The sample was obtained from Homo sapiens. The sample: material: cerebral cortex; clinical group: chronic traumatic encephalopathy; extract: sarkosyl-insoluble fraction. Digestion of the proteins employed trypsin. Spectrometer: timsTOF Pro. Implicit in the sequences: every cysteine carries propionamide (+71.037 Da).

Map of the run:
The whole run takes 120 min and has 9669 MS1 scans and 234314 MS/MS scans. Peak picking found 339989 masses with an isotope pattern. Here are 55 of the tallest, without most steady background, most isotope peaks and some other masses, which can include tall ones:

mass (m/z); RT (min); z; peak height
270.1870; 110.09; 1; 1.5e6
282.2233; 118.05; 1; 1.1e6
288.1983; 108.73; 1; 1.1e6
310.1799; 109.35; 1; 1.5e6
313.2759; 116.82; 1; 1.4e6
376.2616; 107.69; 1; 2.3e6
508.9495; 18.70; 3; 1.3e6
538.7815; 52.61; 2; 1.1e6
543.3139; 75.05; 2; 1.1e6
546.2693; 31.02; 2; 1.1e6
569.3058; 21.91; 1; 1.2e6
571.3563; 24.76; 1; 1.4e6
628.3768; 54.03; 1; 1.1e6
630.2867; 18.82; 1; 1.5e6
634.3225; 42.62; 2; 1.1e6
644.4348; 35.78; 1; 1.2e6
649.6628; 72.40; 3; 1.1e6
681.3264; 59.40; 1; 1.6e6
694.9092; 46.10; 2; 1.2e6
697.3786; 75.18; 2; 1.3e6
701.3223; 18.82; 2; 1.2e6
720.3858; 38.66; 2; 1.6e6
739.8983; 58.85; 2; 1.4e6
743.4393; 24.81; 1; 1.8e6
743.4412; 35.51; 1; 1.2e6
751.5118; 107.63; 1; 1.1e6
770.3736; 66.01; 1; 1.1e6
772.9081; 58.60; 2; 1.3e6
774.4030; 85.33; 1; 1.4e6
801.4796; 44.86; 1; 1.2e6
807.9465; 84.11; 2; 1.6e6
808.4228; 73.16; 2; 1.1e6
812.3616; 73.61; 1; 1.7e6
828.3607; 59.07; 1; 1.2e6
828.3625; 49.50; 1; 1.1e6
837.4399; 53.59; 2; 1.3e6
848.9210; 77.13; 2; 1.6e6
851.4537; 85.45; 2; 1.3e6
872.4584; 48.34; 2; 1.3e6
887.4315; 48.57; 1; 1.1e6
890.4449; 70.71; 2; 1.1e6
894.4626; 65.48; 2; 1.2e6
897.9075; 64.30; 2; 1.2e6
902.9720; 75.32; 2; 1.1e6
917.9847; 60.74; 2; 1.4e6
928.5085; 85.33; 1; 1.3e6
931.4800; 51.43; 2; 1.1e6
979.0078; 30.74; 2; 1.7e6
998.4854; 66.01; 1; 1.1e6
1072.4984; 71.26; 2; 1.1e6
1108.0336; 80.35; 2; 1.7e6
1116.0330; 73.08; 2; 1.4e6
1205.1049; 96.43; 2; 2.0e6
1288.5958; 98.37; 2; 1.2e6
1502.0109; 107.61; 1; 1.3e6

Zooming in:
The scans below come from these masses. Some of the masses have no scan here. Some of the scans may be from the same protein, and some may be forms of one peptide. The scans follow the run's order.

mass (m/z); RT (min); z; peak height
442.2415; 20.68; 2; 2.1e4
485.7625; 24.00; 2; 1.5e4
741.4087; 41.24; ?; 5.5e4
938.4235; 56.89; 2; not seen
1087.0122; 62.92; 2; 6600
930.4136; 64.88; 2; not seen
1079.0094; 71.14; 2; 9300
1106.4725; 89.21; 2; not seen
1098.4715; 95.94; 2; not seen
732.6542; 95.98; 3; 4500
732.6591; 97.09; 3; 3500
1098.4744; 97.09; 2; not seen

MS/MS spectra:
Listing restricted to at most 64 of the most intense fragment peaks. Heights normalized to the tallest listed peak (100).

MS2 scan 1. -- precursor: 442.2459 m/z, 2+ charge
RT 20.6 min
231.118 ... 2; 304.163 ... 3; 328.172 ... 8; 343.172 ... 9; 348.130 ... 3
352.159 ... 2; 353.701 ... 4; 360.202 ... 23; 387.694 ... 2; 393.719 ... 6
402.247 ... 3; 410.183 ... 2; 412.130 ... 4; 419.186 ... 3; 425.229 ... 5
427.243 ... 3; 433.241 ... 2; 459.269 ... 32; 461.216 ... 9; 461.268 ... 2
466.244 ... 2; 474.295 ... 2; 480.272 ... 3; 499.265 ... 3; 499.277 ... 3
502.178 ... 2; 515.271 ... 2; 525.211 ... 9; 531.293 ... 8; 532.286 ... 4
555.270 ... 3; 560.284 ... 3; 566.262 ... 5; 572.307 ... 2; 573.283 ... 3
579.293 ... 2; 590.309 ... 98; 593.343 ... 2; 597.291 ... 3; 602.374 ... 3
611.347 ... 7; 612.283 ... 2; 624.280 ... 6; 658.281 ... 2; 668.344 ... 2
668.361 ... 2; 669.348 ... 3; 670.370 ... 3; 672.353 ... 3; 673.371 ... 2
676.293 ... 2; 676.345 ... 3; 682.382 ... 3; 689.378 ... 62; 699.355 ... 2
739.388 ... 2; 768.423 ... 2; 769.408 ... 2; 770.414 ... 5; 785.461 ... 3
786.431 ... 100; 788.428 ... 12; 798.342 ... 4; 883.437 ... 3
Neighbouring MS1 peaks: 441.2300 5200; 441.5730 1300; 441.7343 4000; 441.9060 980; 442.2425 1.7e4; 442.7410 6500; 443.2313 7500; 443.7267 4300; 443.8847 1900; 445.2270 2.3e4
What each peak is: 786.43 is y8; 590.31 is y6; 689.38 is y7; 459.27 is y5; 360.20 is y4; 343.17 is y4-NH3; 328.17 is PVM internal; 393.72 is y8++; 573.28 is y6-NH3; 672.35 is y7-NH3; 769.41 is y8-NH3; 231.12 is VM internal; 433.24 is prec-H2O++
Top candidate: PPVMVAGGR
Reliability: 0.99
Other contenders: n/a
From: Flotillin-1 (FLOT1, O75955)

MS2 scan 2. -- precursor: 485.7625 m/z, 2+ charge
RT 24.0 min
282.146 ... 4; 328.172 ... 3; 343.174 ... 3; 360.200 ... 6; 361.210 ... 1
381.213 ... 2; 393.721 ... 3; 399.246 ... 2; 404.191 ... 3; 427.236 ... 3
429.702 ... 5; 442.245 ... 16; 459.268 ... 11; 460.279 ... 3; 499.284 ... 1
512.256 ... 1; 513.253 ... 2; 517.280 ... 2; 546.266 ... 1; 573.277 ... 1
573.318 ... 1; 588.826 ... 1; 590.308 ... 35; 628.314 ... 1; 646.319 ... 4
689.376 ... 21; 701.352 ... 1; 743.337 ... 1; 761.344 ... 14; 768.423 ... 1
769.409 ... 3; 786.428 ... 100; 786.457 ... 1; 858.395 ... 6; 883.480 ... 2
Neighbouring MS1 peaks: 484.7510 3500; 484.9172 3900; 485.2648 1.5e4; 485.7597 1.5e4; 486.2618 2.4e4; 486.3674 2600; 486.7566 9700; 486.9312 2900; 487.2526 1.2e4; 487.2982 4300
Compared with scan 1, the neutral mass is about 87.03 Da heavier. Shared peaks include scan 1's y4, y5, y6, y7, y8 and y8++.
What each peak is: 786.43 is y8; 590.31 is y6; 689.38 is y7; 442.25 is y9++; 459.27 is y5; 360.20 is y4; 282.15 is b3; 769.41 is y8-NH3; 343.17 is y4-NH3; 427.24 is PVMV internal; 328.17 is PVM internal; 393.72 is y8++; 381.21 is b4; 883.48 is y9; 512.26 is b5; 573.28 is y6-NH3
Top candidate: SPPVMVAGGR
Reliability: 0.99
Other contenders: n/a
From: Flotillin-1 (FLOT1, O75955)

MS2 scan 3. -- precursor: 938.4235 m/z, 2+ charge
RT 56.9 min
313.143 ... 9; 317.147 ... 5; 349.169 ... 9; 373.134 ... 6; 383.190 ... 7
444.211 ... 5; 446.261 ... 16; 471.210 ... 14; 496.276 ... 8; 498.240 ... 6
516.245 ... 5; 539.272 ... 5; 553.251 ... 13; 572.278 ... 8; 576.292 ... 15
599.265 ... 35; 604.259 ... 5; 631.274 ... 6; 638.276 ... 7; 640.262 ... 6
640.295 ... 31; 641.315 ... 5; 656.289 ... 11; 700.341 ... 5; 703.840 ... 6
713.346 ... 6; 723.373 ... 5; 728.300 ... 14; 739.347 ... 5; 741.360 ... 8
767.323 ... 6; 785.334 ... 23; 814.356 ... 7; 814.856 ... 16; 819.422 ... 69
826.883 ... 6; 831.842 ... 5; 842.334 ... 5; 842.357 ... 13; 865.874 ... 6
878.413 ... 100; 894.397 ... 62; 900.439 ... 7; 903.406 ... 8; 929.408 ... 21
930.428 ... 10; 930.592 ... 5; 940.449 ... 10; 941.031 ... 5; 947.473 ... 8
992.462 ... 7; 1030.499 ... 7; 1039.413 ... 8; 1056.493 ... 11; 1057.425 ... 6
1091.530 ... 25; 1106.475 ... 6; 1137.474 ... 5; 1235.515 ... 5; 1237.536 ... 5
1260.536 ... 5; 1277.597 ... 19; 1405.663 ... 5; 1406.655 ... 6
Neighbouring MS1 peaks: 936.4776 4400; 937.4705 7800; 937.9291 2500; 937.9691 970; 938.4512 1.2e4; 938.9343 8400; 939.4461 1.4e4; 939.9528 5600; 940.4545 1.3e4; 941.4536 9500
What each peak is: 640.30 is y5; 929.41 is prec-H2O++; 553.25 is y4; 1056.49 is y9; 349.17 is y2; 814.36 is y14++; 739.35 is y6; 1137.47 is b10
Top candidate: FTCGPNEAM(ox)VVSGFCR
Reliability: 0.70
Other contenders: n/a
From: Flotillin-1 (FLOT1, O75955), if the peptide is right

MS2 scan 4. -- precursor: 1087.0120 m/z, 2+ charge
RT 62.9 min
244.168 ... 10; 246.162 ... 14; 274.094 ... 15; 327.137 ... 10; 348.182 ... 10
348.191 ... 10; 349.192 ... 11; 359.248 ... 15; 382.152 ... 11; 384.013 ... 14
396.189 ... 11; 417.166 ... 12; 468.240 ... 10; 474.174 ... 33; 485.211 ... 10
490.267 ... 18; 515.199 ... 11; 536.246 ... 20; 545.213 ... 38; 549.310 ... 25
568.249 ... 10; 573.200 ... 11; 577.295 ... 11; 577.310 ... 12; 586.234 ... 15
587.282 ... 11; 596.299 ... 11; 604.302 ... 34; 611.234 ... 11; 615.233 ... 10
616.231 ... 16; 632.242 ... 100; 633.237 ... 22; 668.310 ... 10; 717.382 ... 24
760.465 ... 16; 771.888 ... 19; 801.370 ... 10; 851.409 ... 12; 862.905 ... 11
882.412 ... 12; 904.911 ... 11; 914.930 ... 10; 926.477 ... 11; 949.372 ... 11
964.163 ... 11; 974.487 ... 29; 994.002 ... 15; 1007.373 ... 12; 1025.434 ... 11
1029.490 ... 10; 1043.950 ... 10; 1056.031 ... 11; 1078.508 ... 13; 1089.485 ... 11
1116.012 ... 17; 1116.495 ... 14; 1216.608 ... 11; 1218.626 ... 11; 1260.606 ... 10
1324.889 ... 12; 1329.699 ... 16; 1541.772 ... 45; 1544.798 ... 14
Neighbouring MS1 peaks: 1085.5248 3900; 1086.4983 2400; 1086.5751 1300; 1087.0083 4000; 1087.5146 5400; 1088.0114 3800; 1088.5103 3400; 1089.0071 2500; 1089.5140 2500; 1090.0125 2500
What each peak is: 632.24 is b5; 1541.77 is y14; 545.21 is b4; 604.30 is y6; 474.17 is b3; 974.49 is y9; 717.38 is y7; 490.27 is y5; 1329.70 is y12; 1078.51 is prec-NH3++; 1216.61 is y11; 587.28 is y6-NH3; 327.14 is b2; 914.93 is y17-H2O++; 348.19 is y3
Top candidate: YYM(ox)ASPDLEIQEINAANSK
Reliability: 0.99
Other contenders: n/a
From: [Pyruvate dehydrogenase (acetyl-transferring)] kinase isozyme 2, mitochondrial (PDK2, Q15119)

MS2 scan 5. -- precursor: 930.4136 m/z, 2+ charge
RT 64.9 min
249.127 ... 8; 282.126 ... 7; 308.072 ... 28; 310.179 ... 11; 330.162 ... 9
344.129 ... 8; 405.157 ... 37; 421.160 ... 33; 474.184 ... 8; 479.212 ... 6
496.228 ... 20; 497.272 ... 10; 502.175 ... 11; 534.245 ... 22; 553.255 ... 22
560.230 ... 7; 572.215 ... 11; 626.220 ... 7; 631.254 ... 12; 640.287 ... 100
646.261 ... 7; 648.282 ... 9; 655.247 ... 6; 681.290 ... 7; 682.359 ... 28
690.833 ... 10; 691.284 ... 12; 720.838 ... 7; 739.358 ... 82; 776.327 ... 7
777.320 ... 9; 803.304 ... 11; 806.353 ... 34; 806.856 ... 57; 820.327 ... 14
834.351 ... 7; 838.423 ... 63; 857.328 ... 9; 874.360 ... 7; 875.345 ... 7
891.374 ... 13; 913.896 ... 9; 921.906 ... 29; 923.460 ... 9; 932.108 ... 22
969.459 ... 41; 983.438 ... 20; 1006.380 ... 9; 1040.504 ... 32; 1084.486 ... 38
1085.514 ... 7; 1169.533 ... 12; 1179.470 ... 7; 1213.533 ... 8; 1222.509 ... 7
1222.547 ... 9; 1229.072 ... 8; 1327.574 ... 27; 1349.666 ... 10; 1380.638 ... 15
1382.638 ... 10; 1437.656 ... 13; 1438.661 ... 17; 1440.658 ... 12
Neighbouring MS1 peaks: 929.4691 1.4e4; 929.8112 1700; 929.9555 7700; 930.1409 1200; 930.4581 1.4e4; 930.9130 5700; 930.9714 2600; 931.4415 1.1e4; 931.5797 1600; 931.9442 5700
What each peak is: 640.29 is y5; 739.36 is y6; 838.42 is y7; 806.86 is y14++ M+1; 969.46 is y8; 405.16 is b3-H2O; 806.35 is y14++; 1040.50 is y9; 921.91 is prec-NH3++; 553.26 is y4; 496.23 is y3; 1438.66 is y13 M+1; 1380.64 is y12; 820.33 is b7; 891.37 is b8; 1437.66 is y13; 1169.53 is y10; 691.28 is b6; 803.30 is b7-NH3; 690.83 is y12++; 249.13 is b2; 479.21 is y3-NH3
Top candidate: FTCGPNEAMVVSGFCR
Reliability: 0.99
Other contenders: n/a
From: Flotillin-1 (FLOT1, O75955)

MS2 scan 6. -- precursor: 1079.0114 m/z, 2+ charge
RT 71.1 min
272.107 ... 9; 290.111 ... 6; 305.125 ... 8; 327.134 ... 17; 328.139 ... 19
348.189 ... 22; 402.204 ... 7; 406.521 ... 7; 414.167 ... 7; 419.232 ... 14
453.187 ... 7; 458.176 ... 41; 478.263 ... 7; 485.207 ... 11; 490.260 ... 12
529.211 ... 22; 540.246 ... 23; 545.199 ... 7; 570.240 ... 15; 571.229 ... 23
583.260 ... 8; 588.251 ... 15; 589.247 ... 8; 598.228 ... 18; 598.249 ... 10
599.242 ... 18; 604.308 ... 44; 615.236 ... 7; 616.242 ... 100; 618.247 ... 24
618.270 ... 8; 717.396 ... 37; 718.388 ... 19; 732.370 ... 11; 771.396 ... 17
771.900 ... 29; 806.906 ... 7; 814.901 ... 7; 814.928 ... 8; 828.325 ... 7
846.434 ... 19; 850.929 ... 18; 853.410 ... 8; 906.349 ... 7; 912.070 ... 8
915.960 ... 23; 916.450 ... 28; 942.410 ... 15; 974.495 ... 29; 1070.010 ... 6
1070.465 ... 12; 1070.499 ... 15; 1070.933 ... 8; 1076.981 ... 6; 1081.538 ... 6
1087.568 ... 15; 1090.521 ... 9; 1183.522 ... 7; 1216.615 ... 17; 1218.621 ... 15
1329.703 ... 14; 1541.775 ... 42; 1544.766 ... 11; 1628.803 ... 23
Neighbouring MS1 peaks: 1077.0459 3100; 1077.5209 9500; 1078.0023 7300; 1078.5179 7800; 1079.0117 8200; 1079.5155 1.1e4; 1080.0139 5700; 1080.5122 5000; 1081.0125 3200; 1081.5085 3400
Compared with scan 4, this peptide measures about 16.00 Da lighter. Recurring here: scan 4's y3, y5, y6, y7, y9, y11, y12 and y14. Shifted by that mass: that scan's b3 to 458.18, b4 to 529.21, b5 to 616.24.
What each peak is: 616.24 is b5; 604.31 is y6; 1541.78 is y14; 458.18 is b3; 717.40 is y7; 974.50 is y9; 771.90 is y14++ M+1; 915.96 is y17++; 1628.80 is y15; 348.19 is y3; 529.21 is b4; 846.43 is y8; 598.23 is b5-H2O; 327.13 is b2; 771.40 is y14++; 1216.62 is y11; 1087.57 is y10; 588.25 is a5; 1070.50 is prec-NH3++; 1329.70 is y12; 419.23 is y4; 1070.47 is b9; 490.26 is y5; 1183.52 is b10; 828.33 is b7; 402.20 is y4-NH3; 814.90 is y15++; 1070.01 is prec-H2O++
Top candidate: YYMASPDLEIQEINAANSK
Reliability: 0.99
Other contenders: n/a
From: [Pyruvate dehydrogenase (acetyl-transferring)] kinase isozyme 2, mitochondrial (PDK2, Q15119)

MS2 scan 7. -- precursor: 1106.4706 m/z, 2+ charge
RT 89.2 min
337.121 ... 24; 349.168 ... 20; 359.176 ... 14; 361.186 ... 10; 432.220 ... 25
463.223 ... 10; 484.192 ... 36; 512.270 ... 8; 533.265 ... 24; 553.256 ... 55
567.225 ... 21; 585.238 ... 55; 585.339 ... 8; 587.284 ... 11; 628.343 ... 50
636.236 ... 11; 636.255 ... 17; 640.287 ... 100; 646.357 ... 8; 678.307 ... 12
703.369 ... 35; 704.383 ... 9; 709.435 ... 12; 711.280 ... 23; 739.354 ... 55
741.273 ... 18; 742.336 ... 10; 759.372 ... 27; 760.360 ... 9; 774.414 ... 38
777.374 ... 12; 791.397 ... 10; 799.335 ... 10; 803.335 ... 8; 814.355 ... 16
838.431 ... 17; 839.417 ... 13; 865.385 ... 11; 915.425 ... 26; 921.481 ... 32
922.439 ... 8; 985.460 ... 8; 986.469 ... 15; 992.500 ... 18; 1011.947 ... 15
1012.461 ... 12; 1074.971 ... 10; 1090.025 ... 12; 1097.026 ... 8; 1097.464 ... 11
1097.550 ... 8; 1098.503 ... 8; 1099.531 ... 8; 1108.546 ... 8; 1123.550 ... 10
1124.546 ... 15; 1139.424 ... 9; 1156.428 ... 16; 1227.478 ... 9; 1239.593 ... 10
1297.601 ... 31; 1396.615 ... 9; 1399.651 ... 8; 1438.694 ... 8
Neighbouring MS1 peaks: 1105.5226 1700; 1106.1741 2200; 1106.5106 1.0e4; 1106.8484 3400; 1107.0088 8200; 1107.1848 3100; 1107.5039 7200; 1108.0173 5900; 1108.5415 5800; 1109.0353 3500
Against scan 5, this peptide measures about 352.11 Da heavier. The peaks in common include that scan's y4, y5, y6 and y7.
What each peak is: 640.29 is y5; 739.35 is y6; 553.26 is y4; 585.24 is b4; 484.19 is b3; 337.12 is b2; 567.23 is b4-H2O; 349.17 is y2; 992.50 is y9-CH4SO; 741.27 is b5-H2O; 838.43 is y7; 814.36 is y14++; 1011.95 is y17++; 1097.46 is prec-H2O++; 1227.48 is b10; 1139.42 is b9-NH3; 985.46 is y8
Top candidate: (ac)-M(ox)FFTCGPNEAM(ox)VVSGFCR
Reliability: 0.99
Other contenders: n/a
From: Flotillin-1 (FLOT1, O75955)
Further peaks fit a co-eluting peptide: ICALDDNVCMAFAGLTADAR (2+, m/z 1106.51): 359.18 is b3; 361.19 is y3; 432.22 is y4; 533.27 is y5; 587.28 is b5; 703.37 is y7; 774.41 is y8; 915.43 is b8; 921.48 is y9; 1123.55 is y11; 1297.60 is y12

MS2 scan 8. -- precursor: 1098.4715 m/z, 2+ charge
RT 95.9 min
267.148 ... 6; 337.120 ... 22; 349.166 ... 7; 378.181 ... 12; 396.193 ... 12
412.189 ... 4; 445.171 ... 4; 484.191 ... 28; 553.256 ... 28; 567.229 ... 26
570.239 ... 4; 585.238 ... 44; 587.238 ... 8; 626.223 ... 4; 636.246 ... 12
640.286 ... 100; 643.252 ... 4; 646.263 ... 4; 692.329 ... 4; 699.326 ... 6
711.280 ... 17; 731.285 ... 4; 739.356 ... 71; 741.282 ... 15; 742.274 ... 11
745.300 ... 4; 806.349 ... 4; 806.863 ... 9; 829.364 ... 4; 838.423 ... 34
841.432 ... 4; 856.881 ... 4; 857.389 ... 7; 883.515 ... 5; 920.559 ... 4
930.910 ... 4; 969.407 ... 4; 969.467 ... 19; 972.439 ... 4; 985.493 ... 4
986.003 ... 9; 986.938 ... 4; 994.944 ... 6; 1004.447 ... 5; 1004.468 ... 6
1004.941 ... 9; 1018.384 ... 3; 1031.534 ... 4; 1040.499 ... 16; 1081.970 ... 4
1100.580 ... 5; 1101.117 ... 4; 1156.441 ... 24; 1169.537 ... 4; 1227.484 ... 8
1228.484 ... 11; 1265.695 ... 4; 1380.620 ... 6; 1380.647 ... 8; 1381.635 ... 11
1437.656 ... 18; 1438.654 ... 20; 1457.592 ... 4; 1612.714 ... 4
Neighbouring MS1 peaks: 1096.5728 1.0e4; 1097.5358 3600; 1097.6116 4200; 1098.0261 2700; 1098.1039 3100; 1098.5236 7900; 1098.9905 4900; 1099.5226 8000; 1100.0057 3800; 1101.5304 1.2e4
Compared with scan 7, this peptide measures about 16.00 Da lighter. Shared peaks include that scan's b3, b4, b10, y2, y4, y5, y6 and y7. Shifted by that mass, divided by the ion's charge: scan 7's y8 to 969.47, y14++ to 806.35.
What each peak is: 640.29 is y5; 739.36 is y6; 585.24 is b4; 838.42 is y7; 484.19 is b3; 553.26 is y4; 567.23 is b4-H2O; 1156.44 is b9; 337.12 is b2; 1438.65 is y13 M+1; 969.47 is y8; 1437.66 is y13; 1040.50 is y9; 741.28 is b5-H2O; 396.19 is FFT internal; 378.18 is FFT-H2O internal; 1228.48 is b10 M+1; 1380.65 is y12; 1227.48 is b10; 349.17 is y2; 857.39 is y15++ M+1; 994.94 is y17-H2O++; 856.88 is y15++; 1457.59 is b12; 806.35 is y14++; 1169.54 is y10; 570.24 is FFTC internal
Top candidate: (ac)-M(ox)FFTCGPNEAMVVSGFCR
Reliability: 0.99
Other contenders: n/a
From: Flotillin-1 (FLOT1, O75955)

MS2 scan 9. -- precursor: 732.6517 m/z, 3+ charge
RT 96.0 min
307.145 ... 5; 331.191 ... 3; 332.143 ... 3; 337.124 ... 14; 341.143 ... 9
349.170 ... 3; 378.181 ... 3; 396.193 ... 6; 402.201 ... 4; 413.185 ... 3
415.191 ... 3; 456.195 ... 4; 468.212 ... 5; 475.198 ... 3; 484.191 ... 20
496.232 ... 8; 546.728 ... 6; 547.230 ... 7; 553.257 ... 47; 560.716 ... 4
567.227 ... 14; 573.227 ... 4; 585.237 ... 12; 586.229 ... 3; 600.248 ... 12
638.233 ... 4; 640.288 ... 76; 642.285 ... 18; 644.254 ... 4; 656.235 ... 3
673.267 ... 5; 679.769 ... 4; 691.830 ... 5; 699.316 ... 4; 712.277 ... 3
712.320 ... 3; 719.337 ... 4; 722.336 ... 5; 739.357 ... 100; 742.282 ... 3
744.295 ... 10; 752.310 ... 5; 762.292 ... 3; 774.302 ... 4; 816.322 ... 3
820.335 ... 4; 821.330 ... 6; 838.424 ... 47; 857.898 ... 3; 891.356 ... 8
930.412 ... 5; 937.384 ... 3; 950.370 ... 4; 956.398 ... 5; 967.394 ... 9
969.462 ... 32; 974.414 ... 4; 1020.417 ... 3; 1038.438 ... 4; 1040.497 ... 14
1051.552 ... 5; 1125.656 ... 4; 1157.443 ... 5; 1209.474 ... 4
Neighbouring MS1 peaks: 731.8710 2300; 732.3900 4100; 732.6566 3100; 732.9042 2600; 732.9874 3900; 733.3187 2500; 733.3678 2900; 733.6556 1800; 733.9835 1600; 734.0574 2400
The same neutral mass as scan 8, at another charge and at about the same time. The peaks in common include scan 8's b4, y2, y4, y5, y6, y7, y8 and y9.
What each peak is: 739.36 is y6; 640.29 is y5; 838.42 is y7; 553.26 is y4; 969.46 is y8; 484.19 is b3; 642.29 is y11++; 1040.50 is y9; 337.12 is b2; 567.23 is b4-H2O; 585.24 is b4; 341.14 is PNE internal; 496.23 is y3; 396.19 is FFT internal; 752.31 is b6-CH4SO; 722.34 is y6-NH3; 930.41 is y16++; 1209.47 is b10-H2O; 456.20 is a3; 719.34 is y13++; 816.32 is b6; 332.14 is y2-NH3; 349.17 is y2; 378.18 is FFT-H2O internal
Top candidate: (ac)-M(ox)FFTCGPNEAMVVSGFCR
Reliability: 0.99
Other contenders: n/a
From: Flotillin-1 (FLOT1, O75955)

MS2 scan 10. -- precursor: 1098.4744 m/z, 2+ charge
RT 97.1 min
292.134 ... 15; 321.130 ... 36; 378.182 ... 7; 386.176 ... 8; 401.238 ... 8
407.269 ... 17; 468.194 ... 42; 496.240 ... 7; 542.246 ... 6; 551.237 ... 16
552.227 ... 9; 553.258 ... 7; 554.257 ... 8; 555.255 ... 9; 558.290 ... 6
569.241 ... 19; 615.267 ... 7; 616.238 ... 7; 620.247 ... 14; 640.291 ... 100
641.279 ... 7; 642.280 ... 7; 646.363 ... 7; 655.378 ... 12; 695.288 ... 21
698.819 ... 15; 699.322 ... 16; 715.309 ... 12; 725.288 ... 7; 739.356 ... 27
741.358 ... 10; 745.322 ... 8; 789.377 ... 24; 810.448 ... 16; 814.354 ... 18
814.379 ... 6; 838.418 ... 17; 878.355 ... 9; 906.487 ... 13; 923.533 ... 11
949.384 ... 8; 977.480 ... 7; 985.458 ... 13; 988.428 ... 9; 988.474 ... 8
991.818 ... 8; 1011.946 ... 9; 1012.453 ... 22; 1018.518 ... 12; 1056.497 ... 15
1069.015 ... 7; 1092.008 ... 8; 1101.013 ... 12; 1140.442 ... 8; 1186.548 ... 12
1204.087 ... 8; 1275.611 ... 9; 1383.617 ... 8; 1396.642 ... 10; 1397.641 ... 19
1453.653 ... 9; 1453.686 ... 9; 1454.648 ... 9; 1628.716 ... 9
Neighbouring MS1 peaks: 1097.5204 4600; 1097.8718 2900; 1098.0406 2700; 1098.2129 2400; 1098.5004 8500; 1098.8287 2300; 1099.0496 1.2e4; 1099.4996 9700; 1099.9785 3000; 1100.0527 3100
The same neutral mass as scan 9, in a different charge state. A modification may sit on another residue here, which would move the fragments between the two sites. Shared peaks include that scan's y3, y4, y5, y6 and y7.
What each peak is: 640.29 is y5; 468.19 is b3; 321.13 is b2; 739.36 is y6; 1012.45 is y17++ M+1; 569.24 is b4; 814.35 is y14++; 838.42 is y7; 551.24 is b4-H2O; 699.32 is y12++ M+1; 698.82 is y12++; 1056.50 is y9; 985.46 is y8; 1396.64 is y12; 1454.65 is y13 M+1; 1011.95 is y17++; 1453.65 is y13; 1140.44 is b9; 496.24 is y3; 553.26 is y4; 725.29 is b5-H2O; 641.28 is y11-H2O++
Top candidate: (ac)-MFFTCGPNEAM(ox)VVSGFCR
Reliability: 0.99
Other contenders: n/a
From: Flotillin-1 (FLOT1, O75955)

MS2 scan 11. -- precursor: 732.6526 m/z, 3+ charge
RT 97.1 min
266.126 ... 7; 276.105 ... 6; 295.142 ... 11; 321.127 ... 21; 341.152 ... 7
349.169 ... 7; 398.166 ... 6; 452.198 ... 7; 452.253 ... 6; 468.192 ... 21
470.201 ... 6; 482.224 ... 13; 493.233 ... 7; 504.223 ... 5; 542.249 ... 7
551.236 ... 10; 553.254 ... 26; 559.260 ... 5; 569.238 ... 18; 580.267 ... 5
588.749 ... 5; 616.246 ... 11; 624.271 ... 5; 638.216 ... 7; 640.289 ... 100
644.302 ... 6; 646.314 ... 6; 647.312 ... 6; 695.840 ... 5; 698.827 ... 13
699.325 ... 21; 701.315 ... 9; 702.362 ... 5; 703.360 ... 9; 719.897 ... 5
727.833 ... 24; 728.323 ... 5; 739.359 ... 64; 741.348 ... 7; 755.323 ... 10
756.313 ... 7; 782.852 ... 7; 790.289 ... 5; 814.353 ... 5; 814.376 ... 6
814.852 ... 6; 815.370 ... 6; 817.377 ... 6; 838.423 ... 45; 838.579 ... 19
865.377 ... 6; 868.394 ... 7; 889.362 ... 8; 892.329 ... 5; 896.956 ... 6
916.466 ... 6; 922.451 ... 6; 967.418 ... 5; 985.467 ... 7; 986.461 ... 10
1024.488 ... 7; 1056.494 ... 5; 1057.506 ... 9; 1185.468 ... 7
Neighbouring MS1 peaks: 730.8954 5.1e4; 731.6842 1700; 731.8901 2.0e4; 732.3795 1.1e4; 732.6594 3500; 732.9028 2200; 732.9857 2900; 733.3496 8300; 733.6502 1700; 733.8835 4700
Same neutral mass as scan 10, at another charge and at about the same time. Shared peaks include scan 10's y4, y5, y6, y7, y8, y9, y12++ and y14++.
What each peak is: 640.29 is y5; 739.36 is y6; 838.42 is y7; 553.25 is y4; 321.13 is b2; 699.33 is y12++ M+1; 468.19 is b3; 569.24 is b4; 698.83 is y12++; 295.14 is FF internal; 551.24 is b4-H2O; 493.23 is y8++; 985.47 is y8; 349.17 is y2; 398.17 is GPNE internal; 814.85 is y14++ M+1; 814.35 is y14++; 1056.49 is y9
Top candidate: (ac)-MFFTCGPNEAM(ox)VVSGFCR
Reliability: 0.99
Other contenders: n/a
From: Flotillin-1 (FLOT1, O75955)

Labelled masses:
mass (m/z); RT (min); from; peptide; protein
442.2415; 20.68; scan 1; PPVMVAGGR; FLOT1
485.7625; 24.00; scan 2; SPPVMVAGGR; FLOT1
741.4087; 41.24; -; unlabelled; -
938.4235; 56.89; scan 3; FTCGPNEAM(ox)VVSGFCR (uncertain); FLOT1, if the peptide is right
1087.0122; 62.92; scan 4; YYM(ox)ASPDLEIQEINAANSK; PDK2
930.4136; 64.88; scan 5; FTCGPNEAMVVSGFCR; FLOT1
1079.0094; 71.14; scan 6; YYMASPDLEIQEINAANSK; PDK2
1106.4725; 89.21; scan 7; (ac)-M(ox)FFTCGPNEAM(ox)VVSGFCR; FLOT1
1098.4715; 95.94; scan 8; (ac)-M(ox)FFTCGPNEAMVVSGFCR; FLOT1
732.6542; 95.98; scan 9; (ac)-M(ox)FFTCGPNEAMVVSGFCR; FLOT1
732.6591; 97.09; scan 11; (ac)-MFFTCGPNEAM(ox)VVSGFCR; FLOT1
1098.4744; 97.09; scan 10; (ac)-MFFTCGPNEAM(ox)VVSGFCR; FLOT1

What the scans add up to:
- Scans 1, 2, 5, 7, 8, 9, 10 and 11: 4 peptides of Flotillin-1 (FLOT1, O75955). These scans cover residues 1-28 of its 427 residues. Scan 3 may belong here too.